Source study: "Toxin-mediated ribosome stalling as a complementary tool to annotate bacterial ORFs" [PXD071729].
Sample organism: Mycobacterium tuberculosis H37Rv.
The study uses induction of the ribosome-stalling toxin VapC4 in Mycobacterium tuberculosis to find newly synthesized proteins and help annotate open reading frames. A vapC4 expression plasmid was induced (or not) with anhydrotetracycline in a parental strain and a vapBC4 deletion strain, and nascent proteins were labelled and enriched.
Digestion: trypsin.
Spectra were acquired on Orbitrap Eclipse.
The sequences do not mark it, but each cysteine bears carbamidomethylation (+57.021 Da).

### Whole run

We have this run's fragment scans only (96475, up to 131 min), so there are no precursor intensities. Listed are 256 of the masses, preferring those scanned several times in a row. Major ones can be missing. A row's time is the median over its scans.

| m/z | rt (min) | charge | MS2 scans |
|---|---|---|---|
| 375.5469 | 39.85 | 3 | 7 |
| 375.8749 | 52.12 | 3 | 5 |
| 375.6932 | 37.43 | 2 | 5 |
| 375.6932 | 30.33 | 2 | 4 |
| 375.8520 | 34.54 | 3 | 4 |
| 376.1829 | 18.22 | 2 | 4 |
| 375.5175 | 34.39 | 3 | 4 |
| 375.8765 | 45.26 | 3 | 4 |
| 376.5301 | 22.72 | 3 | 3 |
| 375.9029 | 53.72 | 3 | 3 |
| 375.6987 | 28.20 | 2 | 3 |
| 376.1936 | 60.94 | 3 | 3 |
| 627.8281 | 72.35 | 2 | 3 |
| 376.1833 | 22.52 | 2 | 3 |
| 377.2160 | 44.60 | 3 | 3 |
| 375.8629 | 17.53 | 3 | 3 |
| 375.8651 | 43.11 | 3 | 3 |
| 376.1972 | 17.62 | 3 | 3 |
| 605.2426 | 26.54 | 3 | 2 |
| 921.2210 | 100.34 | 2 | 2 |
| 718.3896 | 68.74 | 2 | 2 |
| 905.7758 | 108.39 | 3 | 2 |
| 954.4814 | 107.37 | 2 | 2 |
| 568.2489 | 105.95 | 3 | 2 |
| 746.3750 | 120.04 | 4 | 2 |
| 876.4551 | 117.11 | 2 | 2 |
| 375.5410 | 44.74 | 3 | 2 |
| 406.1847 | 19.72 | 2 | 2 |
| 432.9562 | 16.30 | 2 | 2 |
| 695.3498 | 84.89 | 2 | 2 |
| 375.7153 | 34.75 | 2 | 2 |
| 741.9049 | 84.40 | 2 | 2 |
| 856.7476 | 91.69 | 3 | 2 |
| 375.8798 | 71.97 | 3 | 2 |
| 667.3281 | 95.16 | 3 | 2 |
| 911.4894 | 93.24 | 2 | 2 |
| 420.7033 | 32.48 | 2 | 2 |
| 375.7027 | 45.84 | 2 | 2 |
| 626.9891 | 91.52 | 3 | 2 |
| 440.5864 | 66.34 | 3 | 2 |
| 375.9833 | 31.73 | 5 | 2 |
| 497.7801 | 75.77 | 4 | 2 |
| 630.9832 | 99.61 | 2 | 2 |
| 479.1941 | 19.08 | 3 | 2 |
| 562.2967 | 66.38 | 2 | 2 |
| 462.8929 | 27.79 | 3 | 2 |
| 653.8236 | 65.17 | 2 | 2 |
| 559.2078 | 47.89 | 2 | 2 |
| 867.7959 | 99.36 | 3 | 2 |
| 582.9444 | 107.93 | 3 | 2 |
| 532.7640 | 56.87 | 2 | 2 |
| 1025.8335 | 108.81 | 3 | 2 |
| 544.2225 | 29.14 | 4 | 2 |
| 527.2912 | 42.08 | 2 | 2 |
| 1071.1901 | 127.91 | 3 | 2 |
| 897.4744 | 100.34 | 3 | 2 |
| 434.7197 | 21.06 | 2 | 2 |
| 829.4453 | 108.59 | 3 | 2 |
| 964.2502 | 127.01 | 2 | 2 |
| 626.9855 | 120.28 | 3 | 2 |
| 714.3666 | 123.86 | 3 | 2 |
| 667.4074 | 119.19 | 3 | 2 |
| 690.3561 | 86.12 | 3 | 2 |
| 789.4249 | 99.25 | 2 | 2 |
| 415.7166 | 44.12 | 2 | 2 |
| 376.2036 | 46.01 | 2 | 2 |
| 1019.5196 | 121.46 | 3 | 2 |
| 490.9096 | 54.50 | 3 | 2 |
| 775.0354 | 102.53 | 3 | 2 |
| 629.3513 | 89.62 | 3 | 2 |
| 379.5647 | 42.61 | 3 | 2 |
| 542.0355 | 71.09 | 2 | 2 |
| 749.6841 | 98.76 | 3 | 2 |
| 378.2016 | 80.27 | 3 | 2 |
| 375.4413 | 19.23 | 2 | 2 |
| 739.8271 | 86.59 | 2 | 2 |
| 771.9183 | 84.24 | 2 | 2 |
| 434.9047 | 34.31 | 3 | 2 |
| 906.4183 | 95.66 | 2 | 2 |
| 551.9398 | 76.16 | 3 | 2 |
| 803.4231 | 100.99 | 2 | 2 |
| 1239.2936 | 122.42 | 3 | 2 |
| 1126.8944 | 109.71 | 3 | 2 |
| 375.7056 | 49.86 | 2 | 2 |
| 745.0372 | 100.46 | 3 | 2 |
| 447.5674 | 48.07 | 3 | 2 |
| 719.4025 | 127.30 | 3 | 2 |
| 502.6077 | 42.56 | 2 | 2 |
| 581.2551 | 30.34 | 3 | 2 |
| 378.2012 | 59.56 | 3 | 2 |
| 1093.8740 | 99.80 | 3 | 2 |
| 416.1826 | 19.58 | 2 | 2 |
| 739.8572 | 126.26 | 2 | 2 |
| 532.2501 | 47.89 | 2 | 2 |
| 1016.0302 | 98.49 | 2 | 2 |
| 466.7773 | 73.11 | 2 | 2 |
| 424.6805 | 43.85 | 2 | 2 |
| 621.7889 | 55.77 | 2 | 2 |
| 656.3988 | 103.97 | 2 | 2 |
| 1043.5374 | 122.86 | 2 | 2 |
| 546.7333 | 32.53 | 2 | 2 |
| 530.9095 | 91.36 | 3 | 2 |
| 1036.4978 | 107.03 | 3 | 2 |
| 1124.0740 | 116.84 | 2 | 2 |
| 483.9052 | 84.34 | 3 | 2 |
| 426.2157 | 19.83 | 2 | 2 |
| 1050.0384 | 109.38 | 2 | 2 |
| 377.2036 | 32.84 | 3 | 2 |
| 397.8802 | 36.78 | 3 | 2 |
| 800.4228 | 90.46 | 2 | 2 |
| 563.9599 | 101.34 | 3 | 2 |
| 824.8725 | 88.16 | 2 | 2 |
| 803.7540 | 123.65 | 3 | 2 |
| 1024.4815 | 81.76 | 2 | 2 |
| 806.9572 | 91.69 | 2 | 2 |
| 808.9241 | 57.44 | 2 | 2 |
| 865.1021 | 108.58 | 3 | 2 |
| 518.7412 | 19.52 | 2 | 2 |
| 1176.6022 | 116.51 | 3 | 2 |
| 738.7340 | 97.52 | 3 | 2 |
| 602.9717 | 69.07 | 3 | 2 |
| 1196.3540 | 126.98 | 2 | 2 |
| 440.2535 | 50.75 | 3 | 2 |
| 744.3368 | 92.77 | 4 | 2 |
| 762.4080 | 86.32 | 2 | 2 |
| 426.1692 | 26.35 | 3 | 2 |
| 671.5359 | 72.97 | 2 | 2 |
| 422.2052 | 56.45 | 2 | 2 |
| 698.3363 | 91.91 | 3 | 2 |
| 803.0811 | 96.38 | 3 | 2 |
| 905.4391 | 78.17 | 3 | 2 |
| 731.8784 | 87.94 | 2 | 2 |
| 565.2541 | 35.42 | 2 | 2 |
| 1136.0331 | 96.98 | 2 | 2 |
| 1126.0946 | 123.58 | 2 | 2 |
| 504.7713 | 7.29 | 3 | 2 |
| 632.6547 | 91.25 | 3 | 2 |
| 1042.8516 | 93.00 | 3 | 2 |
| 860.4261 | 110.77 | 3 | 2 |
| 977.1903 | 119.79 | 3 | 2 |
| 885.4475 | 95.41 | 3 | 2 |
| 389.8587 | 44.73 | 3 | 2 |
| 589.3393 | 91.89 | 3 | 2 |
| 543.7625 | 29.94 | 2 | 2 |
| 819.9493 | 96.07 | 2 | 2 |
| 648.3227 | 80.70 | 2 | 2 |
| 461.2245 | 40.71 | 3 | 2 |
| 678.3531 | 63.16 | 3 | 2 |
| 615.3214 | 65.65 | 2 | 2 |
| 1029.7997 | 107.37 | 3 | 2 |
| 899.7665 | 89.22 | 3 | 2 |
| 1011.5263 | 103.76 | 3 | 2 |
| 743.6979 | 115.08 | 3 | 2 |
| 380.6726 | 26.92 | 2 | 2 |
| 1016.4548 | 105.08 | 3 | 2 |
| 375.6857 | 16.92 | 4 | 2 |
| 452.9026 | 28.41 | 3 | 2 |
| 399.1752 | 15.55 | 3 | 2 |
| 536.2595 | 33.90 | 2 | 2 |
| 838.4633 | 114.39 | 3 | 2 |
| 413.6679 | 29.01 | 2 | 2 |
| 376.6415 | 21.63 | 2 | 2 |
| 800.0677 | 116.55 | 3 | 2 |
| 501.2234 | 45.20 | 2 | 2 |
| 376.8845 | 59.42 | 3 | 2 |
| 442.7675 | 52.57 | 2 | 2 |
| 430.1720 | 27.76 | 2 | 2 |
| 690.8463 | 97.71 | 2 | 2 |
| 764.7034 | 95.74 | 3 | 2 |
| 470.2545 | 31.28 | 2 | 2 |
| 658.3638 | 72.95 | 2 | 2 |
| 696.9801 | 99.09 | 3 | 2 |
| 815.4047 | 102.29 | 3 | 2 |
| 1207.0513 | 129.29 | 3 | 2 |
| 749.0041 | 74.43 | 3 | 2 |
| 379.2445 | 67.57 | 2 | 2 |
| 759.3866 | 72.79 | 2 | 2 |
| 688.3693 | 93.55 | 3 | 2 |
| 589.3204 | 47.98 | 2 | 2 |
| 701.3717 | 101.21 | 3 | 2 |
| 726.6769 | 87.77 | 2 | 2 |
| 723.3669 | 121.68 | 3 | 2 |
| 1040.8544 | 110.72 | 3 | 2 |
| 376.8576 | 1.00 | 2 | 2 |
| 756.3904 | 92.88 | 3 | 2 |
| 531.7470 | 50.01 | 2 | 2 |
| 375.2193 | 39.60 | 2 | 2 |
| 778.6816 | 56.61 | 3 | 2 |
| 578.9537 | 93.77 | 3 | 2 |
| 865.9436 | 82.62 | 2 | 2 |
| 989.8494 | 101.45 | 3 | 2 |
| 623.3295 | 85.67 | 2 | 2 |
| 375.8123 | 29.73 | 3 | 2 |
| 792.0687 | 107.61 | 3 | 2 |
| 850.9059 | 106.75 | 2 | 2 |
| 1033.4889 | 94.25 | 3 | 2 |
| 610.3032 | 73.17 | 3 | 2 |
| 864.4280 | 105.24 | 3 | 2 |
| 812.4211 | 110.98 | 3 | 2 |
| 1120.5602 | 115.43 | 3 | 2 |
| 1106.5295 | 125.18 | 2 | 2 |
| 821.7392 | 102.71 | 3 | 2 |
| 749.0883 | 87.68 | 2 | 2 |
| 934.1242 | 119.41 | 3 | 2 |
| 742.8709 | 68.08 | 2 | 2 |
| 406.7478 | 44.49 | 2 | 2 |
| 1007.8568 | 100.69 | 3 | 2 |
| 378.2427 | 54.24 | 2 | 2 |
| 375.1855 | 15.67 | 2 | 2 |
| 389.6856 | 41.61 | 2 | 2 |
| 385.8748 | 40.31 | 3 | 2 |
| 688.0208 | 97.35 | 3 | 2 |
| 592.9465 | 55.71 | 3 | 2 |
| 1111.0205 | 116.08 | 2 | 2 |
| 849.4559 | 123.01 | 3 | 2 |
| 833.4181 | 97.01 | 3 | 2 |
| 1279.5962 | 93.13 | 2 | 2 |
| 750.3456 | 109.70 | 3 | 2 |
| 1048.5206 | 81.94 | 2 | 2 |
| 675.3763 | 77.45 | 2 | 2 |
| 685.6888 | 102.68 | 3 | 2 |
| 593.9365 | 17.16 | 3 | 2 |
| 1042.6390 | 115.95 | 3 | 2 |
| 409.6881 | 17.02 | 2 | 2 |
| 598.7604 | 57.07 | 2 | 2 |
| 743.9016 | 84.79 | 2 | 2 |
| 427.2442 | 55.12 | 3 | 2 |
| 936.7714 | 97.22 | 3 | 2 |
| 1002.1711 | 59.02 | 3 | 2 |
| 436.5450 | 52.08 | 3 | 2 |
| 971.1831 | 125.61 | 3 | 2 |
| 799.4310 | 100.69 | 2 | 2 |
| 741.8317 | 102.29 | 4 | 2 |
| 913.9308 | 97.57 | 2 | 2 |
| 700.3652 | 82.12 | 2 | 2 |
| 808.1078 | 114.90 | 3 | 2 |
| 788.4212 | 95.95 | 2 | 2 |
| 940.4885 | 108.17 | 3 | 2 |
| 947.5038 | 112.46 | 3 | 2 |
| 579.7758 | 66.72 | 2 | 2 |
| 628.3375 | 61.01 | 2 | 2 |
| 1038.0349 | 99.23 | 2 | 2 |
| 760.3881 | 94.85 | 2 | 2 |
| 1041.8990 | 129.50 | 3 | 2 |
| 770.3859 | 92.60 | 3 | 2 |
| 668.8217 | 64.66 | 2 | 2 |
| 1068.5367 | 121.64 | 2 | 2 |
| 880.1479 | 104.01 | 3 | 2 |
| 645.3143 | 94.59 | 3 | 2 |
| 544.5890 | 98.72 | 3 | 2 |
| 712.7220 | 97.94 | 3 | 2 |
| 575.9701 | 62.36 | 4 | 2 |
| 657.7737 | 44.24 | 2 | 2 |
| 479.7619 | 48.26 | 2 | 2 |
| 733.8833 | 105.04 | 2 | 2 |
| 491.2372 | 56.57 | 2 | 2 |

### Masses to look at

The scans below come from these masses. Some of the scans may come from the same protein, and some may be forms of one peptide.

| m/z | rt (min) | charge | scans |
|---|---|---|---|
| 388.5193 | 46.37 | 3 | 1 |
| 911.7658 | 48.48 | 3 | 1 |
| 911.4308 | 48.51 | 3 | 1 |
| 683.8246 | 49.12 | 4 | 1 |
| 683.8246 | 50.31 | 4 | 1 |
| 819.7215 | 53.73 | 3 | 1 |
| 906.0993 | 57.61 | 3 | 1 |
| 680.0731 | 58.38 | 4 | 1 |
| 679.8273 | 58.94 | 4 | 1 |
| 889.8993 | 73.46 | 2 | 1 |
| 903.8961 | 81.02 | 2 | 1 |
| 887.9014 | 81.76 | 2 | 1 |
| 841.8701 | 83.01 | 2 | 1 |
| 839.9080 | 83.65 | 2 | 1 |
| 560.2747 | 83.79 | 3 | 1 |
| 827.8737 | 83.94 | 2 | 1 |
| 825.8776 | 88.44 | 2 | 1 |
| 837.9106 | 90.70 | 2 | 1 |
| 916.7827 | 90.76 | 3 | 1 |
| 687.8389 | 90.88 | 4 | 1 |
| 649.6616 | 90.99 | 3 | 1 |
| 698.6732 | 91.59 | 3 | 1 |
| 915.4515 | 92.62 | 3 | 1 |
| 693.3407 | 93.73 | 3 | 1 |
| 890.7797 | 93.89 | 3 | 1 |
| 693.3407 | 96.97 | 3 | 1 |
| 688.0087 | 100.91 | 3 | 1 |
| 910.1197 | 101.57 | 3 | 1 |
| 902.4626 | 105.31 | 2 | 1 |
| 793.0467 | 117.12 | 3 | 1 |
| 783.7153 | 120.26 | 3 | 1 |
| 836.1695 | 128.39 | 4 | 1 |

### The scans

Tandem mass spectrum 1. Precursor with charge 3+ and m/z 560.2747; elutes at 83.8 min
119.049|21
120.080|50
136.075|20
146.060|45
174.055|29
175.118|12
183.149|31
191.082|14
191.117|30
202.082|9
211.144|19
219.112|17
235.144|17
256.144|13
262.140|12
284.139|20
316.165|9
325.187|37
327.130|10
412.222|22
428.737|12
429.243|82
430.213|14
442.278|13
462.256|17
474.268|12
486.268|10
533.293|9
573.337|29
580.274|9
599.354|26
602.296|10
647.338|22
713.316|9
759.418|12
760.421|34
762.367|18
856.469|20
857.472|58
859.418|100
Top hit: FAPLNSW[+3.9949]PDNASLDK
Confidence: 85%
Protein: Catalase-peroxidase (katG, P9WIE5)
Fragment matches: 262.140 [y2] | 462.256 [y4] | 533.293 [y5] | 647.338 [y6] | 762.367 [y7] | 859.418 [y8] | 430.213 [y8++] | 219.112 [b2] | 316.165 [b3] | 429.243 [b4] | 191.117 [a2] | 325.187 [PLN internal] | 327.130 [PDN internal] | 412.222 [PLNS internal] | 602.296 [PLNSW[+3.9949] internal] | 120.080 [immonium F]

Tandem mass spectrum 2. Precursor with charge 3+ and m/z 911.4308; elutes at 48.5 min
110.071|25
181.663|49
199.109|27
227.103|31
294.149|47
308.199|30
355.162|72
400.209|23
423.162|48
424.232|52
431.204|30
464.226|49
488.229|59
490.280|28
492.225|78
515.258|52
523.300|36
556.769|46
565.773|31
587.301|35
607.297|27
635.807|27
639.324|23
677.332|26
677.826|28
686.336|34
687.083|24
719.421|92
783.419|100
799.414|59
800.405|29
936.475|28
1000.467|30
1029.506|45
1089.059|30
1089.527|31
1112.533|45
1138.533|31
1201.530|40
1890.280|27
Top hit: PEQHPPITETTTGAASNGCPVVGHM[+15.9949]K
Confidence: 99%
Protein: Catalase-peroxidase (katG, P9WIE5)
Fragment matches: 294.149 [y2] | 431.204 [y3] | 488.229 [y4] | 587.301 [y5] | 783.419 [y7] | 1000.467 [y9] | 1201.530 [y11] | 227.103 [b2] | 355.162 [b3] | 492.225 [b4] | 686.336 [b6] | 799.414 [b7] | 400.209 [b7++] | 1029.506 [b9] | 515.258 [b9++] | 565.773 [b10++] | 424.232 [y4-CH4SO] | 523.300 [y5-CH4SO] | 719.421 [y7-CH4SO] | 936.475 [y9-CH4SO] | 1112.533 [b10-H2O] | 556.769 [b10-H2O++] | 607.297 [b11-H2O++] | 199.109 [a2] | 464.226 [a4] | 308.199 [PPI internal] | 490.280 [PVVGH internal] | 110.071 [immonium H]

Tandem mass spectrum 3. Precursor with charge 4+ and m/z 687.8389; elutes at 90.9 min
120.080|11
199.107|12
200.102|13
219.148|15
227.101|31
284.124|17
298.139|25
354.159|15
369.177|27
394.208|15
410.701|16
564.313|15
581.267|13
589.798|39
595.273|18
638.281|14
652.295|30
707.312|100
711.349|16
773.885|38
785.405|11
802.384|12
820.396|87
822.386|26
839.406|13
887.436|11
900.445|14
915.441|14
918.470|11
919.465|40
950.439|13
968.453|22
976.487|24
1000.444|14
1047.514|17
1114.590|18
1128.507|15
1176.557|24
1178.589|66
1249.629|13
Top hit: THGAGPADLVGTEPEAAPLEQM[+15.9949]GLGWK
Confidence: 60%
Protein: a variant or close relative of Catalase-peroxidase (katG, P9WIE5), if the peptide is right
Fragment matches: 915.441 [y17++] | 707.312 [b8] | 354.159 [b8++] | 820.396 [b9] | 410.701 [b9++] | 919.465 [b10] | 976.487 [b11] | 802.384 [b9-H2O] | 284.124 [PAD internal] | 298.139 [PEA internal] | 369.177 [PEAA internal]

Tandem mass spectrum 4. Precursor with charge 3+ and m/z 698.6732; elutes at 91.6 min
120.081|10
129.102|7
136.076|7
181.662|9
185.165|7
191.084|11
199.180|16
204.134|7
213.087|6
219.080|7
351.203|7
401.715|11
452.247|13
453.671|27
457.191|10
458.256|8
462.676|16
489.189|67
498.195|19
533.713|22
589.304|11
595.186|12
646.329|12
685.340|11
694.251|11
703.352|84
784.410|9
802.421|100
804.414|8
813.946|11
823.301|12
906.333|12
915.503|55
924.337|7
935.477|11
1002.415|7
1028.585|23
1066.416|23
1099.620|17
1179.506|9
Top hit: M[+15.9949]AM[+15.9949]NDVETAALIVGGHTFGK
Confidence: 99%
Protein: Catalase-peroxidase (katG, P9WIE5)
Fragment matches: 204.134 [y2] | 351.203 [y3] | 452.247 [y4] | 589.304 [y5] | 646.329 [y6] | 703.352 [y7] | 802.421 [y8] | 401.715 [y8++] | 915.503 [y9] | 458.256 [y9++] | 1028.585 [y10] | 1099.620 [y11] | 219.080 [b2] | 595.186 [b5] | 694.251 [b6] | 823.301 [b7] | 924.337 [b8] | 1066.416 [b10] | 1179.506 [b11] | 129.102 [y1-H2O] | 685.340 [y7-H2O] | 784.410 [y8-H2O] | 906.333 [b8-H2O] | 1002.415 [b10-CH4SO] | 191.084 [a2] | 120.081 [immonium F]

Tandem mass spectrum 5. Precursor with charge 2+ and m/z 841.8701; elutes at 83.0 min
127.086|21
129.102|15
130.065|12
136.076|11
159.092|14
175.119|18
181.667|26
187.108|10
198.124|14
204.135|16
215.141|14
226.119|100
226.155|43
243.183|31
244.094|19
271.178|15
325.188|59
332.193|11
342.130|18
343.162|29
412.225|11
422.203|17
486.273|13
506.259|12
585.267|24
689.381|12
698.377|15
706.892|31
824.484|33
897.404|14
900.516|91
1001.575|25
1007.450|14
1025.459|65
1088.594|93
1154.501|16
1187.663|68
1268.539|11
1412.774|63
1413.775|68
Top hit: VDQWEPDEVYW[+31.9898]GK
Confidence: 90%
Protein: Catalase-peroxidase (katG, P9WIE5)
Fragment matches: 204.135 [y2] | 422.203 [y3] | 585.267 [y4] | 1025.459 [y8] | 1154.501 [y9] | 343.162 [b3] | 129.102 [y1-H2O] | 1007.450 [y8-H2O] | 187.108 [a2] | 136.076 [immonium Y] | 159.092 [immonium W]

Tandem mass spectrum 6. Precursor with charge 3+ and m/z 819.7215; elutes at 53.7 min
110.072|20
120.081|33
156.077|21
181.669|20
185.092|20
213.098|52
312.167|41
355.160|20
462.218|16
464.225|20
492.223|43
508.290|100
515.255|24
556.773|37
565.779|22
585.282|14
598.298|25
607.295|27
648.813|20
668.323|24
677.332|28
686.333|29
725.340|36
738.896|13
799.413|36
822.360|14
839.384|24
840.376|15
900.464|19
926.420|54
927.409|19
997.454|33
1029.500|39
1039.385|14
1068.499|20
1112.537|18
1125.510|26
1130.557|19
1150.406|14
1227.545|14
Compared with scan 2, the neutral mass is about 275.13 Da lighter. Shared peaks include scan 2's b3, b4, b6, b7, b9, b9++ and b10++. Shifted by that mass: scan 2's y3 to 156.077 (y1 here), y4 to 213.098 (y2 here), y5 to 312.167 (y3 here), y7 to 508.290 (y5 here), y9 to 725.340 (y7 here).
Top hit: PEQHPPITETTTGAASNGCPVVGH
Confidence: 99%
Protein: Catalase-peroxidase (katG, P9WIE5)
Fragment matches: 156.077 [y1] | 213.098 [y2] | 312.167 [y3] | 508.290 [y5] | 668.323 [y6] | 725.340 [y7] | 839.384 [y8] | 926.420 [y9] | 997.454 [y10] | 1068.499 [y11] | 1125.510 [y12] | 355.160 [b3] | 492.223 [b4] | 686.333 [b6] | 799.413 [b7] | 900.464 [b8] | 1029.500 [b9] | 515.255 [b9++] | 1130.557 [b10] | 565.779 [b10++] | 822.360 [y8-NH3] | 1112.537 [b10-H2O] | 556.773 [b10-H2O++] | 607.295 [b11-H2O++] | 464.225 [a4] | 110.072 [immonium H]

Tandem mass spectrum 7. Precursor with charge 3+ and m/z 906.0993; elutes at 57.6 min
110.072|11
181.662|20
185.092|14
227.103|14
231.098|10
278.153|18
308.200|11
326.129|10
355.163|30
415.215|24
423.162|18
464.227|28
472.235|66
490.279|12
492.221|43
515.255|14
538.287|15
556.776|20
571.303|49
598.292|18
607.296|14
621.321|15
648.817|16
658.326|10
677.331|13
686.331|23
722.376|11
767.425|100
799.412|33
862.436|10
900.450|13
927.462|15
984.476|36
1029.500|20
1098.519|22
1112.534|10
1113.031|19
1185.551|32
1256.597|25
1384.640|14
Compared with scan 2, the neutral mass is about 15.99 Da lighter. Recurring here: that scan's b2, b3, b4, b6, b7, b9 and b9++. Moved by the same mass: scan 2's y2 to 278.153, y3 to 415.215, y4 to 472.235, y5 to 571.303, y7 to 767.425.
Top hit: PEQHPPITETTTGAASNGCPVVGHMK
Confidence: 99%
Protein: Catalase-peroxidase (katG, P9WIE5)
Fragment matches: 278.153 [y2] | 415.215 [y3] | 472.235 [y4] | 571.303 [y5] | 767.425 [y7] | 927.462 [y8] | 464.227 [y8++] | 984.476 [y9] | 1098.519 [y10] | 1185.551 [y11] | 1256.597 [y12] | 1384.640 [y14] | 1113.031 [y22++] | 227.103 [b2] | 355.163 [b3] | 492.221 [b4] | 686.331 [b6] | 799.412 [b7] | 900.450 [b8] | 1029.500 [b9] | 515.255 [b9++] | 1112.534 [b10-H2O] | 556.776 [b10-H2O++] | 607.296 [b11-H2O++] | 231.098 [TE internal] | 308.200 [PPI internal] | 326.129 [GHM internal] | 490.279 [PVVGH internal] | 538.287 [PPITE internal] | 621.321 [PVVGHM internal] | 110.072 [immonium H]

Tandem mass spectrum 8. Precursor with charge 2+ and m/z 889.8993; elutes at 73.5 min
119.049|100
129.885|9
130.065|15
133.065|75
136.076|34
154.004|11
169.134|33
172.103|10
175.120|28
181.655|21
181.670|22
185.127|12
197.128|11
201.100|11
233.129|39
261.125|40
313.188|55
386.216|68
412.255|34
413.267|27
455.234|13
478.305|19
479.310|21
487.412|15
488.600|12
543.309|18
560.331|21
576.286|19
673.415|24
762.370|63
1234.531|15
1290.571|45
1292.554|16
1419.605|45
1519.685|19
Top hit: YPVEGGGNQDWW[+3.9949]PNR
Confidence: 85%
Could also be: YPVEGGGNQDW[+3.9949]WPNR (confidence 5%)
Same sequence; the site is what is uncertain.
Protein: Catalase-peroxidase (katG, P9WIE5)
Fragment matches (top candidate): 175.120 [y1] | 386.216 [y3] | 576.286 [y4] | 762.370 [y5] | 1290.571 [y11] | 1419.605 [y12] | 261.125 [b2] | 233.129 [a2] | 136.076 [immonium Y]

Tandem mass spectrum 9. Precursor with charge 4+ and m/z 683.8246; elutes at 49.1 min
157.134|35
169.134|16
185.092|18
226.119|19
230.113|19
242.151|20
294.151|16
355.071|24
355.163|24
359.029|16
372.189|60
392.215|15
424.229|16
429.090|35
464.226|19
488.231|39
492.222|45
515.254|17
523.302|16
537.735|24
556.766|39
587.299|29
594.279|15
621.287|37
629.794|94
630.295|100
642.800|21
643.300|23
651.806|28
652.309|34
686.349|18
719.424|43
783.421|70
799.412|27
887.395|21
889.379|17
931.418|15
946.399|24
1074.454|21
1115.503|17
The same neutral mass as scan 2, at another charge. Recurring here: that scan's b3, b4, b7, b9++, y2, y4, y5 and y7.
Top hit: PEQHPPITETTTGAASNGCPVVGHM[+15.9949]K
Confidence: 90%
Protein: Catalase-peroxidase (katG, P9WIE5)
Fragment matches: 294.151 [y2] | 488.231 [y4] | 587.299 [y5] | 783.421 [y7] | 392.215 [y7++] | 355.163 [b3] | 492.222 [b4] | 799.412 [b7] | 515.254 [b9++] | 424.229 [y4-CH4SO] | 523.302 [y5-CH4SO] | 719.424 [y7-CH4SO] | 464.226 [a4] | 230.113 [TGA internal]

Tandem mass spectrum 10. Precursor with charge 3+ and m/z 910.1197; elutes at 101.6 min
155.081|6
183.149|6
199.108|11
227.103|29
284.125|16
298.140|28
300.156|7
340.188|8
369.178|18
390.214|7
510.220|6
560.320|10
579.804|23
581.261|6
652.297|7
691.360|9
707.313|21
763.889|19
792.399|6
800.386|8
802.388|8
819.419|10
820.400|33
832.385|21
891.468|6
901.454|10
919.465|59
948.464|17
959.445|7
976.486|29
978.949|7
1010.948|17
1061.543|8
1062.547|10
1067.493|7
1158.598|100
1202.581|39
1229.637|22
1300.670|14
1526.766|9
Top hit: THGAGPADLVGPEPEAAPLEQMGLGWK
Confidence: 99%
Protein: Catalase-peroxidase (katG, P9WIE5)
Fragment matches: 390.214 [y3] | 560.320 [y5] | 691.360 [y6] | 819.419 [y7] | 948.464 [y8] | 1061.543 [y9] | 1158.598 [y10] | 579.804 [y10++] | 1229.637 [y11] | 1300.670 [y12] | 1526.766 [y14] | 763.889 [y14++] | 707.313 [b8] | 820.400 [b9] | 919.465 [b10] | 976.486 [b11] | 1202.581 [b13] | 802.388 [b9-H2O] | 901.454 [b10-H2O] | 792.399 [a9] | 891.468 [a10] | 155.081 [GP internal] | 199.108 [PE-CO internal] | 227.103 [PE internal] | 284.125 [PAD internal] | 298.140 [PEA internal] | 300.156 [ADL internal] | 340.188 [PLE internal] | 369.178 [PEAA internal] | 1062.547 [y9 M+1]

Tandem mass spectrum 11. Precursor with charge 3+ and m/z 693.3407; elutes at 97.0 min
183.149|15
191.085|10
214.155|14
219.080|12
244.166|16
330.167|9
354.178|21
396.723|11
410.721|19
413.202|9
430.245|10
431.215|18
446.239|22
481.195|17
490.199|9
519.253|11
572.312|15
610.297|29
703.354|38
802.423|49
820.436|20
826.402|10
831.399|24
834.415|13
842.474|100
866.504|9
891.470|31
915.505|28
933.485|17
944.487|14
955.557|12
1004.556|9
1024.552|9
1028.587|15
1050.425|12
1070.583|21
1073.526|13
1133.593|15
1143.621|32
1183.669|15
Relative to scan 4, the neutral mass is about 16.00 Da lighter. Recurring here: scan 4's b2, y7, y8, y9 and y10. Shifted by that mass: scan 4's b10 to 1050.425.
Top hit: M[+15.9949]AMNDVETAALIVGGHTFGK
Confidence: 85%
Could also be: MAM[+15.9949]NDVETAALIVGGHTFGK (confidence 5%)
Same sequence; the site is what is uncertain.
Protein: Catalase-peroxidase (katG, P9WIE5)
Fragment matches (top candidate): 703.354 [y7] | 802.423 [y8] | 915.505 [y9] | 1028.587 [y10] | 219.080 [b2] | 1050.425 [b10] | 191.085 [a2] | 330.167 [VET internal]
Looks chimeric with: HGSTLGGPIAIEIGNTEWPK (3+), giving 244.166 [y2] | 430.245 [y3] | 610.297 [b7] | 820.436 [b9] | 831.399 [y7] | 891.470 [b10] | 944.487 [y8] | 1004.556 [b11] | 1073.526 [y9] | 1133.593 [b12]

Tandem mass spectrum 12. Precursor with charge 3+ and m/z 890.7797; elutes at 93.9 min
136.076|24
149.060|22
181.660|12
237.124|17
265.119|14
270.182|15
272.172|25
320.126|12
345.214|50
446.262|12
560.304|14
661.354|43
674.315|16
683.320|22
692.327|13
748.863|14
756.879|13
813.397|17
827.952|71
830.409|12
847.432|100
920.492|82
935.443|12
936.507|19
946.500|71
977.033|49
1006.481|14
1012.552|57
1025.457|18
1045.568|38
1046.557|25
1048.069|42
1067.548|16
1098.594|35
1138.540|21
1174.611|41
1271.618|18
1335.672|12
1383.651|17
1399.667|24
Top hit: SSYGTGTGKDAITSGIEVVWTNTPTK
Confidence: 90%
Protein: Catalase-peroxidase (katG, P9WIE5)
Fragment matches: 345.214 [y3] | 446.262 [y4] | 560.304 [y5] | 661.354 [y6] | 847.432 [y7] | 946.500 [y8] | 1045.568 [y9] | 1174.611 [y10] | 1025.457 [b11] | 1138.540 [b12] | 1383.651 [b15] | 692.327 [b15++] | 748.863 [b16++] | 830.409 [y7-NH3] | 320.126 [b3-H2O] | 683.320 [b15-H2O++] | 1335.672 [p++] | 136.076 [immonium Y]

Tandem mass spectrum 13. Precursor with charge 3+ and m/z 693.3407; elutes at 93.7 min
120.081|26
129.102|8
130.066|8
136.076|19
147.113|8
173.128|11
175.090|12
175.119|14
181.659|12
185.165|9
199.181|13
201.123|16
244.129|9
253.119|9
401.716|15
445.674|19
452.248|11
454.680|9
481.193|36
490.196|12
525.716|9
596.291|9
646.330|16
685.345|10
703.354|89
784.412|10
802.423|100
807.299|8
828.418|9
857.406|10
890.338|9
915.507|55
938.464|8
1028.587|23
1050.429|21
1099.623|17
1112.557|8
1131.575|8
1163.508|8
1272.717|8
Same precursor as scan 11, but 3 min earlier. A modification may sit on another residue here, which would move the fragments between the two sites. Recurring here: scan 11's b10, y7, y8, y9 and y10.
Top hit: MAM[+15.9949]NDVETAALIVGGHTFGK
Confidence: 80%
Could also be: M[+15.9949]AMNDVETAALIVGGHTFGK (confidence 20%)
Same sequence; the site is what is uncertain.
Protein: Catalase-peroxidase (katG, P9WIE5)
Fragment matches (top candidate): 147.113 [y1] | 452.248 [y4] | 646.330 [y6] | 703.354 [y7] | 802.423 [y8] | 401.716 [y8++] | 915.507 [y9] | 1028.587 [y10] | 1099.623 [y11] | 938.464 [y18++] | 807.299 [b7] | 1050.429 [b10] | 1163.508 [b11] | 129.102 [y1-H2O] | 685.345 [y7-H2O] | 784.412 [y8-H2O] | 890.338 [b8-H2O] | 175.090 [a2] | 244.129 [TAA internal] | 120.081 [immonium F]

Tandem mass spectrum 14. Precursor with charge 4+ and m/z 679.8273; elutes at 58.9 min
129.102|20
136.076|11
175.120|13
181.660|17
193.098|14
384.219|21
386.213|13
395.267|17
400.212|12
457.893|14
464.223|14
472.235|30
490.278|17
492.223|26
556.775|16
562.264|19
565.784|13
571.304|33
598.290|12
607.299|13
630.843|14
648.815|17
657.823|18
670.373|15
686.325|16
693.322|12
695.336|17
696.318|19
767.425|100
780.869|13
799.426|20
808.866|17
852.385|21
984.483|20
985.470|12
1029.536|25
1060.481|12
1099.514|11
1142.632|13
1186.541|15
Same neutral mass as scan 7, in a different charge state. Recurring here: that scan's b4, b6, b7, y4, y5, y7, y8++ and y9.
Top hit: PEQHPPITETTTGAASNGCPVVGHMK
Confidence: 90%
Protein: Catalase-peroxidase (katG, P9WIE5)
Fragment matches: 472.235 [y4] | 571.304 [y5] | 670.373 [y6] | 767.425 [y7] | 384.219 [y7++] | 464.223 [y8++] | 984.483 [y9] | 492.223 [b4] | 686.325 [b6] | 799.426 [b7] | 400.212 [b7++] | 565.784 [b10++] | 695.336 [b13++] | 129.102 [y1-H2O] | 556.775 [b10-H2O++] | 607.299 [b11-H2O++] | 657.823 [b12-H2O++] | 490.278 [PVVGH internal]

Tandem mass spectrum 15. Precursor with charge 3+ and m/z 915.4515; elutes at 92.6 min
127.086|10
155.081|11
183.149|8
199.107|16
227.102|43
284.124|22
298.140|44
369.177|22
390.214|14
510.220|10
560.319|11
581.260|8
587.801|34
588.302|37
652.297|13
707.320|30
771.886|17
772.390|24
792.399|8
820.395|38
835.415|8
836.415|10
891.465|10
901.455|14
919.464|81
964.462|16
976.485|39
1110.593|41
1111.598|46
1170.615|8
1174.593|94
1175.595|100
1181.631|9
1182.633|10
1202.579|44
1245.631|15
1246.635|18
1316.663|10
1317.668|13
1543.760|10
Relative to scan 10, this peptide measures about 16.00 Da heavier. Recurring here: scan 10's b9, b10, b11, b13, y3 and y5. Shifted by that mass, divided by the ion's charge: that scan's y7 to 835.415, y8 to 964.462, y10 to 1174.593, y10++ to 587.801, y11 to 1245.631.
Top hit: THGAGPADLVGPEPEAAPLEQM[+15.9949]GLGWK
Confidence: 99%
Protein: Catalase-peroxidase (katG, P9WIE5)
Fragment matches: 390.214 [y3] | 560.319 [y5] | 835.415 [y7] | 964.462 [y8] | 1174.593 [y10] | 587.801 [y10++] | 1245.631 [y11] | 1316.663 [y12] | 771.886 [y14++] | 820.395 [b9] | 919.464 [b10] | 976.485 [b11] | 1202.579 [b13] | 1110.593 [y10-CH4SO] | 1181.631 [y11-CH4SO] | 901.455 [b10-H2O] | 792.399 [a9] | 891.465 [a10] | 127.086 [GP-CO internal] | 155.081 [GP internal] | 199.107 [PE-CO internal] | 227.102 [PE internal] | 284.124 [PAD internal] | 298.140 [PEA internal] | 369.177 [PEAA internal] | 588.302 [y10++ M+1] | 772.390 [y14++ M+1] | 1111.598 [y10-CH4SO M+1] | 1175.595 [y10 M+1] | 1182.633 [y11-CH4SO M+1] | 1246.635 [y11 M+1] | 1317.668 [y12 M+1]

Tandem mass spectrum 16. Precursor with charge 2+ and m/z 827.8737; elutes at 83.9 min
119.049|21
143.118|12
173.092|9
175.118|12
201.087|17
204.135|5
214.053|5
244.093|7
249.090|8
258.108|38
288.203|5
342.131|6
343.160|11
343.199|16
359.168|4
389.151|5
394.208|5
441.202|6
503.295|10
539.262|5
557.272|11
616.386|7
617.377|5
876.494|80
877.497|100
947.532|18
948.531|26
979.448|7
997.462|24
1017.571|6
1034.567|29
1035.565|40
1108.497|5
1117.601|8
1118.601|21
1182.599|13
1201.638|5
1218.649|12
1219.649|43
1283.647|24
Top hit: VDQWEPDEVYW[+3.9949]GK
Confidence: 40%
Protein: Catalase-peroxidase (katG, P9WIE5), if the peptide is right
Fragment matches: 204.135 [y2] | 394.208 [y3] | 557.272 [y4] | 997.462 [y8] | 343.160 [b3] | 539.262 [y4-H2O] | 979.448 [y8-H2O] | 1108.497 [y9-H2O]

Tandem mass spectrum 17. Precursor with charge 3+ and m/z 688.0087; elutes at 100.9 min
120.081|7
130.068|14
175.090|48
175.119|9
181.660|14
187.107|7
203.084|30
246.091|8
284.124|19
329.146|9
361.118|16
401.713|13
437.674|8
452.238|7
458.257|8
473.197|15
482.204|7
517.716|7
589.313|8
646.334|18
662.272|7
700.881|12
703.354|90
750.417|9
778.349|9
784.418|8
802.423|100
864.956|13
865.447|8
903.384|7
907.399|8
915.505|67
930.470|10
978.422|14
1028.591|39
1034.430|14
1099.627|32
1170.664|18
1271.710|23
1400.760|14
Relative to scan 11, the neutral mass is about 16.00 Da lighter. Recurring here: that scan's y7, y8, y9 and y10. Shifted by that mass: scan 11's b2 to 203.084, b10 to 1034.430.
Top hit: MAMNDVETAALIVGGHTFGK
Confidence: 99%
Protein: Catalase-peroxidase (katG, P9WIE5)
Fragment matches: 589.313 [y5] | 646.334 [y6] | 703.354 [y7] | 802.423 [y8] | 401.713 [y8++] | 915.505 [y9] | 458.257 [y9++] | 1028.591 [y10] | 1099.627 [y11] | 1170.664 [y12] | 1271.710 [y13] | 1400.760 [y14] | 700.881 [y14++] | 750.417 [y15++] | 864.956 [y17++] | 930.470 [y18++] | 203.084 [b2] | 1034.430 [b10] | 187.107 [y2-NH3] | 784.418 [y8-H2O] | 175.090 [a2] | 246.091 [MN internal] | 329.146 [NDV internal] | 361.118 [MND internal] | 120.081 [immonium F]

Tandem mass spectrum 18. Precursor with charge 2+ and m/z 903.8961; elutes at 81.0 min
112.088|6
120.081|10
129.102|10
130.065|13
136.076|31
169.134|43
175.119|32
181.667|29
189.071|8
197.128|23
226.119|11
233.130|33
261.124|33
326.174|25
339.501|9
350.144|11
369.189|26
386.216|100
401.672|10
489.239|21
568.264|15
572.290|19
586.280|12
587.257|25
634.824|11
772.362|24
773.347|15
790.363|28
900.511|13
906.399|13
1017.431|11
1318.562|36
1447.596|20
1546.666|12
Relative to scan 8, this peptide measures about 27.99 Da heavier. Recurring here: that scan's b2, y1 and y3. Moved by the same mass: scan 8's y5 to 790.363, y11 to 1318.562, y12 to 1447.596.
Top hit: YPVEGGGNQDW[+31.9898]WPNR
Confidence: 80%
Could also be: YPVEGGGNQDWW[+31.9898]PNR (confidence 10%)
Same sequence; the site is what is uncertain.
Protein: Catalase-peroxidase (katG, P9WIE5)
Fragment matches (top candidate): 175.119 [y1] | 386.216 [y3] | 572.290 [y4] | 790.363 [y5] | 1318.562 [y11] | 1447.596 [y12] | 1546.666 [y13] | 261.124 [b2] | 489.239 [b4] | 1017.431 [b10] | 369.189 [y3-NH3] | 773.347 [y5-NH3] | 233.130 [a2] | 169.134 [PV-CO internal] | 197.128 [PV internal] | 326.174 [PVE internal] | 112.088 [immonium R-NH3] | 136.076 [immonium Y]

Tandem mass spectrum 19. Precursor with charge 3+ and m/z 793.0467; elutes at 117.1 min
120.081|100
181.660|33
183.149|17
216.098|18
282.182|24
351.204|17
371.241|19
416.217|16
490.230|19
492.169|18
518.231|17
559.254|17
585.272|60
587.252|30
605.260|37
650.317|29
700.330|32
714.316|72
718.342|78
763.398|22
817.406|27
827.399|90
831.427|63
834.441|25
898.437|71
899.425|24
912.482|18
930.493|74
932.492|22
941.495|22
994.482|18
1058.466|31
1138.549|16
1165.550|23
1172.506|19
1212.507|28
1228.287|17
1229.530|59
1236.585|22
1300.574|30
Top hit: LSW[+31.9898]ADLIVFAGNCALESM[+15.9949]GFK
Confidence: 45%
Could also be: LSW[+31.9898]ADLLVFAGNCALESM[+15.9949]GFK (confidence 45%)
I/L variants: identical fragment masses.
Protein: Catalase-peroxidase (katG, P9WIE5)
Fragment matches (top candidate): 351.204 [y3] | 585.272 [y5] | 714.316 [y6] | 827.399 [y7] | 898.437 [y8] | 1058.466 [y9] | 1172.506 [y10] | 1229.530 [y11] | 1300.574 [y12] | 490.230 [b4] | 605.260 [b5] | 718.342 [b6] | 831.427 [b7] | 930.493 [b8] | 650.317 [y6-CH4SO] | 763.398 [y7-CH4SO] | 834.441 [y8-CH4SO] | 1212.507 [y11-NH3] | 587.252 [b5-H2O] | 700.330 [b6-H2O] | 912.482 [b8-H2O] | 120.081 [immonium F]

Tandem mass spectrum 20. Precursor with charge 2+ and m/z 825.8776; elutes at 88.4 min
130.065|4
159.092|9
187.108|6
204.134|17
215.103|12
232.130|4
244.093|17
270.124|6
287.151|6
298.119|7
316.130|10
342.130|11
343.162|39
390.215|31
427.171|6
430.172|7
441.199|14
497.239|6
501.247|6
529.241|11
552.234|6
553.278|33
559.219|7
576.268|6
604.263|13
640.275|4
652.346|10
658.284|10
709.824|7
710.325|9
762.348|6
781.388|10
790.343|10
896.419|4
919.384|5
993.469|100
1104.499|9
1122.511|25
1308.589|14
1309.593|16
Compared with scan 5, the neutral mass is about 31.98 Da lighter. Recurring here: that scan's b3 and y2. Shifted by that mass: scan 5's y3 to 390.215, y4 to 553.278, y8 to 993.469, y9 to 1122.511.
Top hit: VDQWEPDEVYWGK
Confidence: 99%
Protein: Catalase-peroxidase (katG, P9WIE5)
Fragment matches: 204.134 [y2] | 390.215 [y3] | 553.278 [y4] | 652.346 [y5] | 781.388 [y6] | 896.419 [y7] | 993.469 [y8] | 497.239 [y8++] | 1122.511 [y9] | 1308.589 [y10] | 215.103 [b2] | 343.162 [b3] | 529.241 [b4] | 658.284 [b5] | 1104.499 [y9-H2O] | 709.824 [y11-H2O++] | 640.275 [b5-H2O] | 187.108 [a2] | 501.247 [a4] | 244.093 [DQ internal] | 298.119 [WE-H2O internal] | 316.130 [WE internal] | 342.130 [EPD internal] | 430.172 [DQW internal] | 441.199 [PDEV internal] | 559.219 [DQWE internal] | 604.263 [PDEVY internal] | 790.343 [PDEVYW internal] | 159.092 [immonium W] | 710.325 [y11-H2O++ M+1] | 1309.593 [y10 M+1]

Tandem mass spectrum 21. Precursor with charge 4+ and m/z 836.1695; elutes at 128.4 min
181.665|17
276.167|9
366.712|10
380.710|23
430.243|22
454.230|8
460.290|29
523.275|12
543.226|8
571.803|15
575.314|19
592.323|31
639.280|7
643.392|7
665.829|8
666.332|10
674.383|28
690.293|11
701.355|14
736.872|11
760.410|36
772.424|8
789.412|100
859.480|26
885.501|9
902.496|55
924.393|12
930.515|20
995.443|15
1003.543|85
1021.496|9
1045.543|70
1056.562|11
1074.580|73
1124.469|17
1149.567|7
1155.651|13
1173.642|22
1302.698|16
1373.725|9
Top hit: VLHQNPAVADPMGAAFDYAAEVATIDVDALTR
Confidence: 99%
Protein: Catalase-peroxidase (katG, P9WIE5)
Fragment matches: 276.167 [y2] | 460.290 [y4] | 575.314 [y5] | 674.383 [y6] | 789.412 [y7] | 902.496 [y8] | 1003.543 [y9] | 1074.580 [y10] | 1173.642 [y11] | 1302.698 [y12] | 1373.725 [y13] | 592.323 [b5] | 760.410 [b7] | 380.710 [b7++] | 859.480 [b8] | 430.243 [b8++] | 930.515 [b9] | 1045.543 [b10] | 523.275 [b10++] | 571.803 [b11++] | 665.829 [b13++] | 701.355 [b14++] | 736.872 [b15++] | 1056.562 [y10-H2O] | 1155.651 [y11-H2O] | 454.230 [PAVAD internal] | 666.332 [b13++ M+1]

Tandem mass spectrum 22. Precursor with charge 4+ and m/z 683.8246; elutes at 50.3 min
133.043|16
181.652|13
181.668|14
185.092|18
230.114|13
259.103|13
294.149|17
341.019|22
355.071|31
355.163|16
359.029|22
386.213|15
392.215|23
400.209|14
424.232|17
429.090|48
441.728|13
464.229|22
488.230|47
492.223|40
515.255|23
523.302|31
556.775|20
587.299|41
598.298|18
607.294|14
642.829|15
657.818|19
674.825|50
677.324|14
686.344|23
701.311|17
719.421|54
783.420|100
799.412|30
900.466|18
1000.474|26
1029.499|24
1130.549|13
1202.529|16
The same precursor as scan 9. Recurring here: that scan's b4, b7, b9++, y2, y4, y5, y7 and y7++.
Top hit: PEQHPPITETTTGAASNGCPVVGHM[+15.9949]K
Confidence: 90%
Protein: Catalase-peroxidase (katG, P9WIE5)
Fragment matches: 294.149 [y2] | 488.230 [y4] | 587.299 [y5] | 783.420 [y7] | 392.215 [y7++] | 1000.474 [y9] | 355.163 [b3] | 492.223 [b4] | 799.412 [b7] | 400.209 [b7++] | 900.466 [b8] | 1029.499 [b9] | 515.255 [b9++] | 1130.549 [b10] | 424.232 [y4-CH4SO] | 523.302 [y5-CH4SO] | 719.421 [y7-CH4SO] | 441.728 [b8-H2O++] | 556.775 [b10-H2O++] | 607.294 [b11-H2O++] | 657.818 [b12-H2O++] | 464.229 [a4] | 230.114 [TGA internal] | 259.103 [SNG internal] | 133.043 [immonium C(cam)]

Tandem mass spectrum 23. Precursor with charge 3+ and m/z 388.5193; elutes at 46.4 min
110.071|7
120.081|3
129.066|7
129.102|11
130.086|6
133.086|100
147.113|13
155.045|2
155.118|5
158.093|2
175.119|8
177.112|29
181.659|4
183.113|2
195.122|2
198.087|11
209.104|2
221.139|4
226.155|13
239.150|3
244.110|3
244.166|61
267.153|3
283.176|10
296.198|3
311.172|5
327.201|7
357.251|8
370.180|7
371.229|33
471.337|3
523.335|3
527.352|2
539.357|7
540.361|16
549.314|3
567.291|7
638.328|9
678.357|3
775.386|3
Top hit: MAWHAAGTYR
Confidence: 80%
Protein: Catalase-peroxidase (katG, P9WIE5), if the peptide is right
Fragment matches: 175.119 [y1] | 567.291 [y5] | 638.328 [y6] | 775.386 [y7] | 158.093 [y1-NH3] | 110.071 [immonium H]

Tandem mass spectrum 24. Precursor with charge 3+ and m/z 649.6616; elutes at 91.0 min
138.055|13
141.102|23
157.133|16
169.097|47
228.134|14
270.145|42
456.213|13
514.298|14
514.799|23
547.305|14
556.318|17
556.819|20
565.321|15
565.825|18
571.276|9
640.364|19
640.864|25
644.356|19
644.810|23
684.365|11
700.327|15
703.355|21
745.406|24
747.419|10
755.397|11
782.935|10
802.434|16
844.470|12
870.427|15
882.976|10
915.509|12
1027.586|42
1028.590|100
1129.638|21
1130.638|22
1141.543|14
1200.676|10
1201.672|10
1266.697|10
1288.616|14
Relative to scan 11, this peptide measures about 131.04 Da lighter. Recurring here: scan 11's y7, y9 and y10.
Top hit: AM[+15.9949]NDVETAALIVGGHTFGK
Confidence: 60%
Protein: Catalase-peroxidase (katG, P9WIE5), if the peptide is right
Fragment matches: 703.355 [y7] | 915.509 [y9] | 1028.590 [y10] | 514.799 [y10++]

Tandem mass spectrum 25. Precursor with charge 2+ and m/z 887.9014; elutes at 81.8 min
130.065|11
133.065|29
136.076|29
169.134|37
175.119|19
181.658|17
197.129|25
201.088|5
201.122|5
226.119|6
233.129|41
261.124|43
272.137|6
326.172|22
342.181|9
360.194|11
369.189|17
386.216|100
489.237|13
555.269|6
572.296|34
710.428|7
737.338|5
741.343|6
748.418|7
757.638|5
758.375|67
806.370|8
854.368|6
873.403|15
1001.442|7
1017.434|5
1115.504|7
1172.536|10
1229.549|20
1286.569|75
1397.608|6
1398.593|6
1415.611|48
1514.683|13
Compared with scan 8, this peptide measures about 4.00 Da lighter. Recurring here: that scan's b2, y1 and y3. Moved by the same mass: that scan's y4 to 572.296, y5 to 758.375, y11 to 1286.569, y12 to 1415.611.
Top hit: YPVEGGGNQDWWPNR
Confidence: 99%
Protein: Catalase-peroxidase (katG, P9WIE5)
Fragment matches: 175.119 [y1] | 386.216 [y3] | 572.296 [y4] | 758.375 [y5] | 873.403 [y6] | 1115.504 [y8] | 1172.536 [y9] | 1229.549 [y10] | 1286.569 [y11] | 1415.611 [y12] | 1514.683 [y13] | 806.370 [y14++] | 261.124 [b2] | 360.194 [b3] | 489.237 [b4] | 1017.434 [b10] | 272.137 [y2-NH3] | 369.189 [y3-NH3] | 555.269 [y4-NH3] | 741.343 [y5-NH3] | 1397.608 [y12-H2O] | 1398.593 [y12-NH3] | 342.181 [b3-H2O] | 233.129 [a2] | 169.134 [PV-CO internal] | 197.129 [PV internal] | 326.172 [PVE internal] | 136.076 [immonium Y]

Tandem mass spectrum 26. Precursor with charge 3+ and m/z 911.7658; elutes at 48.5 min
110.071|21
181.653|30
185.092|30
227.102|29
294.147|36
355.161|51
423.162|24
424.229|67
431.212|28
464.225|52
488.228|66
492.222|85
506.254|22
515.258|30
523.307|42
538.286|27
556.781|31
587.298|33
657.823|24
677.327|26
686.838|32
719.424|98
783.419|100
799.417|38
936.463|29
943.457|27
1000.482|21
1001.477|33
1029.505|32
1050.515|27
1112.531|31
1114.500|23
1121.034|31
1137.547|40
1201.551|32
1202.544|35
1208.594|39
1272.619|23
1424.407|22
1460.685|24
Top hit: PEQHPPITETTTGAASNGCPVVGHM[+15.9949]K picked at isotope +1
Confidence: 99%
Protein: Catalase-peroxidase (katG, P9WIE5)
Fragment matches: 294.147 [y2] | 431.212 [y3] | 488.228 [y4] | 587.298 [y5] | 783.419 [y7] | 943.457 [y8] | 1000.482 [y9] | 1114.500 [y10] | 1201.551 [y11] | 1121.034 [y22++] | 227.102 [b2] | 355.161 [b3] | 492.222 [b4] | 799.417 [b7] | 1029.505 [b9] | 515.258 [b9++] | 1460.685 [b14] | 424.229 [y4-CH4SO] | 719.424 [y7-CH4SO] | 1050.515 [y10-CH4SO] | 1137.547 [y11-CH4SO] | 1208.594 [y12-CH4SO] | 506.254 [b9-H2O++] | 1112.531 [b10-H2O] | 556.781 [b10-H2O++] | 657.823 [b12-H2O++] | 464.225 [a4] | 538.286 [PPITE internal] | 110.071 [immonium H] | 1001.477 [y9 M+1]

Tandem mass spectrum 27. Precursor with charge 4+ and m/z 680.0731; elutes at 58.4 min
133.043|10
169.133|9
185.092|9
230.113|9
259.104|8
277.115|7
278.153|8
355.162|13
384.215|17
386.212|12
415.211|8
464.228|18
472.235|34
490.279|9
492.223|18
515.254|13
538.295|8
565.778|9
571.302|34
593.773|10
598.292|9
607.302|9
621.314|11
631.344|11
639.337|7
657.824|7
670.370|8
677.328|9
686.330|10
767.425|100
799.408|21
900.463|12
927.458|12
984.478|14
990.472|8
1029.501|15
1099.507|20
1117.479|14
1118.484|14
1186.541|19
Against scan 14, this peptide measures about 0.98 Da heavier. Shared peaks include scan 14's b10++, y4, y5, y6, y7, y7++, y8++ and y9.
Top hit: PEQHPPITETTTGAASN[+0.9840]GCPVVGHMK
Confidence: 99%
Protein: Catalase-peroxidase (katG, P9WIE5)
Fragment matches: 278.153 [y2] | 415.211 [y3] | 472.235 [y4] | 571.302 [y5] | 670.370 [y6] | 767.425 [y7] | 384.215 [y7++] | 927.458 [y8] | 464.228 [y8++] | 984.478 [y9] | 1099.507 [y10] | 1186.541 [y11] | 593.773 [y11++] | 355.162 [b3] | 492.223 [b4] | 686.330 [b6] | 799.408 [b7] | 900.463 [b8] | 1029.501 [b9] | 515.254 [b9++] | 565.778 [b10++] | 607.302 [b11-H2O++] | 657.824 [b12-H2O++] | 230.113 [TGA internal] | 490.279 [PVVGH internal] | 639.337 [PPITET internal] | 133.043 [immonium C(cam)]

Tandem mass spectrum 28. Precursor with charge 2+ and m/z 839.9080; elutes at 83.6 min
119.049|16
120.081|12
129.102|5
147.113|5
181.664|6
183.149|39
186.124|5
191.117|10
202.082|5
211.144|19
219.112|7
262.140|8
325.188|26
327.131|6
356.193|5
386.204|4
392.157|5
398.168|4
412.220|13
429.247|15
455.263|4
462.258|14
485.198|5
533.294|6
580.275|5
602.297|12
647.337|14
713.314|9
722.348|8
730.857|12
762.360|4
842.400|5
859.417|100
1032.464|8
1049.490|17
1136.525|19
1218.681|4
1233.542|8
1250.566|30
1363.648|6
The same neutral mass as scan 1, at another charge and at about the same time. Shared peaks include that scan's b2, b4, y2, y4, y5, y6, y7 and y8.
Top hit: FAPLNSW[+3.9949]PDNASLDK
Confidence: 90%
Protein: Catalase-peroxidase (katG, P9WIE5)
Fragment matches: 147.113 [y1] | 262.140 [y2] | 462.258 [y4] | 533.294 [y5] | 647.337 [y6] | 762.360 [y7] | 859.417 [y8] | 1049.490 [y9] | 1136.525 [y10] | 1250.566 [y11] | 1363.648 [y12] | 730.857 [y13++] | 219.112 [b2] | 429.247 [b4] | 129.102 [y1-H2O] | 1233.542 [y11-NH3] | 722.348 [y13-NH3++] | 191.117 [a2] | 183.149 [PL-CO internal] | 202.082 [NS internal] | 211.144 [PL internal] | 325.188 [PLN internal] | 327.131 [PDN internal] | 386.204 [NASL internal] | 392.157 [NSW[+3.9949] internal] | 398.168 [PDNA internal] | 412.220 [PLNS internal] | 485.198 [PDNAS internal] | 602.297 [PLNSW[+3.9949] internal] | 120.081 [immonium F]

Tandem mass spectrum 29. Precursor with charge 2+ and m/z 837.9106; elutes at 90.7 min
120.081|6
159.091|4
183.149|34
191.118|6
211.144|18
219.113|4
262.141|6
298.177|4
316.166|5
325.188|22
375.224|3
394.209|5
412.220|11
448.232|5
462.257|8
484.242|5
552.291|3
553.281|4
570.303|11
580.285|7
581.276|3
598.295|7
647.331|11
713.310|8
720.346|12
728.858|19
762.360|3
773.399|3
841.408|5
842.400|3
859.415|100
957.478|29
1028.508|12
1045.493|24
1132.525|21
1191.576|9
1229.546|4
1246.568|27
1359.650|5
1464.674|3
Relative to scan 28, the neutral mass is about 3.99 Da lighter. The peaks in common include scan 28's b2, y2, y4, y6, y7 and y8. Shifted by that mass, divided by the ion's charge: that scan's y9 to 1045.493, y10 to 1132.525, y11 to 1246.568, y12 to 1359.650, y13++ to 728.858.
Top hit: FAPLNSWPDNASLDK
Confidence: 99%
Protein: Catalase-peroxidase (katG, P9WIE5)
Fragment matches: 262.141 [y2] | 375.224 [y3] | 462.257 [y4] | 647.331 [y6] | 762.360 [y7] | 859.415 [y8] | 1045.493 [y9] | 1132.525 [y10] | 1246.568 [y11] | 1359.650 [y12] | 728.858 [y13++] | 219.113 [b2] | 316.166 [b3] | 841.408 [y8-H2O] | 1229.546 [y11-NH3] | 720.346 [y13-NH3++] | 191.118 [a2] | 183.149 [PL-CO internal] | 211.144 [PL internal] | 325.188 [PLN internal] | 412.220 [PLNS internal] | 598.295 [PLNSW internal] | 120.081 [immonium F] | 159.091 [immonium W]

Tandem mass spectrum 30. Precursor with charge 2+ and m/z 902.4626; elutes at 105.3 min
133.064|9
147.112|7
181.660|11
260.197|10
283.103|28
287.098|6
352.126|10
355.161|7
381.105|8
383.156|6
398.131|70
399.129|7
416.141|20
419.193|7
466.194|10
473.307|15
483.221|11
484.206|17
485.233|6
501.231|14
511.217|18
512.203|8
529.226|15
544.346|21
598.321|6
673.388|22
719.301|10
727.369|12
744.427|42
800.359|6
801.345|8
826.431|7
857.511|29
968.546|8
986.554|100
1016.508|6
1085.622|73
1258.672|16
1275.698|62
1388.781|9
Top hit: RMAMNDVETAALIVGGR
Confidence: 45%
Protein: a variant or close relative of Catalase-peroxidase (katG, P9WIE5), if the peptide is right
Fragment matches: 857.511 [y9] | 986.554 [y10] | 1085.622 [y11] | 719.301 [b6] | 968.546 [y10-H2O] | 800.359 [b7-H2O] | 801.345 [b7-NH3]

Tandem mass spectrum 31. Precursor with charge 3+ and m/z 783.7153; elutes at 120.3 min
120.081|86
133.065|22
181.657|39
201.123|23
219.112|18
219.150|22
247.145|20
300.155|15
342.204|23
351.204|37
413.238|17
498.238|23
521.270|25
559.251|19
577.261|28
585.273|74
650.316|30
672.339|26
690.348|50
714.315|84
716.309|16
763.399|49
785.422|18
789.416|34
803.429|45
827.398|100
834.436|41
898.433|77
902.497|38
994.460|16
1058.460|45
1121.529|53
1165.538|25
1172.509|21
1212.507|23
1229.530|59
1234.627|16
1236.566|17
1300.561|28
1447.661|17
Top hit: LSW[+3.9949]ADLIVFAGNCALESM[+15.9949]GFK
Confidence: 45%
Could also be: LSW[+3.9949]ADLLVFAGNCALESM[+15.9949]GFK (confidence 45%)
I/L variants: identical fragment masses.
Protein: Catalase-peroxidase (katG, P9WIE5)
Fragment matches (top candidate): 351.204 [y3] | 498.238 [y4] | 585.273 [y5] | 714.315 [y6] | 827.398 [y7] | 898.433 [y8] | 1058.460 [y9] | 1172.509 [y10] | 1229.530 [y11] | 1300.561 [y12] | 201.123 [b2] | 577.261 [b5] | 690.348 [b6] | 803.429 [b7] | 902.497 [b8] | 521.270 [y5-CH4SO] | 650.316 [y6-CH4SO] | 763.399 [y7-CH4SO] | 834.436 [y8-CH4SO] | 994.460 [y9-CH4SO] | 1165.538 [y11-CH4SO] | 1212.507 [y11-NH3] | 1236.566 [y12-CH4SO] | 559.251 [b5-H2O] | 672.339 [b6-H2O] | 785.422 [b7-H2O] | 219.112 [FA internal] | 219.150 [VF-CO internal] | 247.145 [VF internal] | 300.155 [ADL internal] | 342.204 [DLI internal] | 413.238 [ADLI internal] | 120.081 [immonium F]

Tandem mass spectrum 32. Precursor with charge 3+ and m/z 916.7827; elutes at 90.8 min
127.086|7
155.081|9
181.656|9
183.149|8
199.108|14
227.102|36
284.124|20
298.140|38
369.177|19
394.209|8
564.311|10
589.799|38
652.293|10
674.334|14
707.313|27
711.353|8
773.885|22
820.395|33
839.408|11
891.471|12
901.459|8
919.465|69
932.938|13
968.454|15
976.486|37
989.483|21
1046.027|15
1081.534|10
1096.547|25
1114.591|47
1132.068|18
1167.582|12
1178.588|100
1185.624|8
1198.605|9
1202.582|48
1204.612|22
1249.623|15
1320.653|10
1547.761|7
Top hit: THGAGPADLVGTEPEAAPLEQM[+15.9949]GLGWK
Confidence: 60%
Protein: a variant or close relative of Catalase-peroxidase (katG, P9WIE5), if the peptide is right
Fragment matches: 707.313 [b8] | 820.395 [b9] | 919.465 [b10] | 976.486 [b11] | 901.459 [b10-H2O] | 891.471 [a10] | 284.124 [PAD internal] | 298.140 [PEA internal] | 369.177 [PEAA internal]

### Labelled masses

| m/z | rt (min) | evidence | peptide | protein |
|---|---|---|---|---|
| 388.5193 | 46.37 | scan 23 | MAWHAAGTYR (uncertain) | katG, if the peptide is right |
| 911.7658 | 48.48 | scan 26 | PEQHPPITETTTGAASNGCPVVGHM[+15.9949]K picked at isotope +1 | katG |
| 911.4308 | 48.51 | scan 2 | PEQHPPITETTTGAASNGCPVVGHM[+15.9949]K | katG |
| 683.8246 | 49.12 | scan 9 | PEQHPPITETTTGAASNGCPVVGHM[+15.9949]K | katG |
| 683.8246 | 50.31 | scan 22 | PEQHPPITETTTGAASNGCPVVGHM[+15.9949]K | katG |
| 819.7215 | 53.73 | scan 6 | PEQHPPITETTTGAASNGCPVVGH | katG |
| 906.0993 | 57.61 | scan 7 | PEQHPPITETTTGAASNGCPVVGHMK | katG |
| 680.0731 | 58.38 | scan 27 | PEQHPPITETTTGAASN[+0.9840]GCPVVGHMK | katG |
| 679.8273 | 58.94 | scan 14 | PEQHPPITETTTGAASNGCPVVGHMK | katG |
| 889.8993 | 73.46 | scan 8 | YPVEGGGNQDWW[+3.9949]PNR (site uncertain) | katG |
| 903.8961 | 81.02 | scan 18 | YPVEGGGNQDW[+31.9898]WPNR (site uncertain) | katG |
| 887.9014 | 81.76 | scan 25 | YPVEGGGNQDWWPNR | katG |
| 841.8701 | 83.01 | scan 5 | VDQWEPDEVYW[+31.9898]GK | katG |
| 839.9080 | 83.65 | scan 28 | FAPLNSW[+3.9949]PDNASLDK | katG |
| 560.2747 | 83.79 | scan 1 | FAPLNSW[+3.9949]PDNASLDK | katG |
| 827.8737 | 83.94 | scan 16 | VDQWEPDEVYW[+3.9949]GK (only a guess) | katG, if the peptide is right |
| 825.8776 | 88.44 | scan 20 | VDQWEPDEVYWGK | katG |
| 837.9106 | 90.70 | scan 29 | FAPLNSWPDNASLDK | katG |
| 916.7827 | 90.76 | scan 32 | THGAGPADLVGTEPEAAPLEQM[+15.9949]GLGWK (uncertain) | a variant or close relative of katG, if the peptide is right |
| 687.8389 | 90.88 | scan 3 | THGAGPADLVGTEPEAAPLEQM[+15.9949]GLGWK (uncertain) | a variant or close relative of katG, if the peptide is right |
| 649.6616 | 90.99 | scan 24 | AM[+15.9949]NDVETAALIVGGHTFGK (uncertain) | katG, if the peptide is right |
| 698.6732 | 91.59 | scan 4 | M[+15.9949]AM[+15.9949]NDVETAALIVGGHTFGK | katG |
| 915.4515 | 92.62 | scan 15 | THGAGPADLVGPEPEAAPLEQM[+15.9949]GLGWK | katG |
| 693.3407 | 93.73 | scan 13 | MAM[+15.9949]NDVETAALIVGGHTFGK (site uncertain) | katG |
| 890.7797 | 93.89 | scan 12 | SSYGTGTGKDAITSGIEVVWTNTPTK | katG |
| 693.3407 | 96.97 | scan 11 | M[+15.9949]AMNDVETAALIVGGHTFGK (site uncertain) | katG |
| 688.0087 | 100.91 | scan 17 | MAMNDVETAALIVGGHTFGK | katG |
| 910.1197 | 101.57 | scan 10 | THGAGPADLVGPEPEAAPLEQMGLGWK | katG |
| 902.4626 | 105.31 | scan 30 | RMAMNDVETAALIVGGR (only a guess) | a variant or close relative of katG, if the peptide is right |
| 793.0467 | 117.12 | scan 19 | LSW[+31.9898]ADLIVFAGNCALESM[+15.9949]GFK (I or L uncertain) | katG |
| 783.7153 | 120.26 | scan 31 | LSW[+3.9949]ADLIVFAGNCALESM[+15.9949]GFK (I or L uncertain) | katG |
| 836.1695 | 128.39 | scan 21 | VLHQNPAVADPMGAAFDYAAEVATIDVDALTR | katG |

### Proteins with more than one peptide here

- Scans 1, 2, 4, 5, 6, 7, 8, 9, 10, 11, 12, 13, 14, 15, 17, 18, 19, 20, 21, 22, 25, 26, 27, 28, 29 and 31: 10 peptides of Catalase-peroxidase (katG, P9WIE5). These scans cover residues 2-42, 47-78, 129-143, 159-179, 188-200 and 255-327 of its 740 residues. Scans 3, 16, 23, 24, 30 and 32 may belong here too.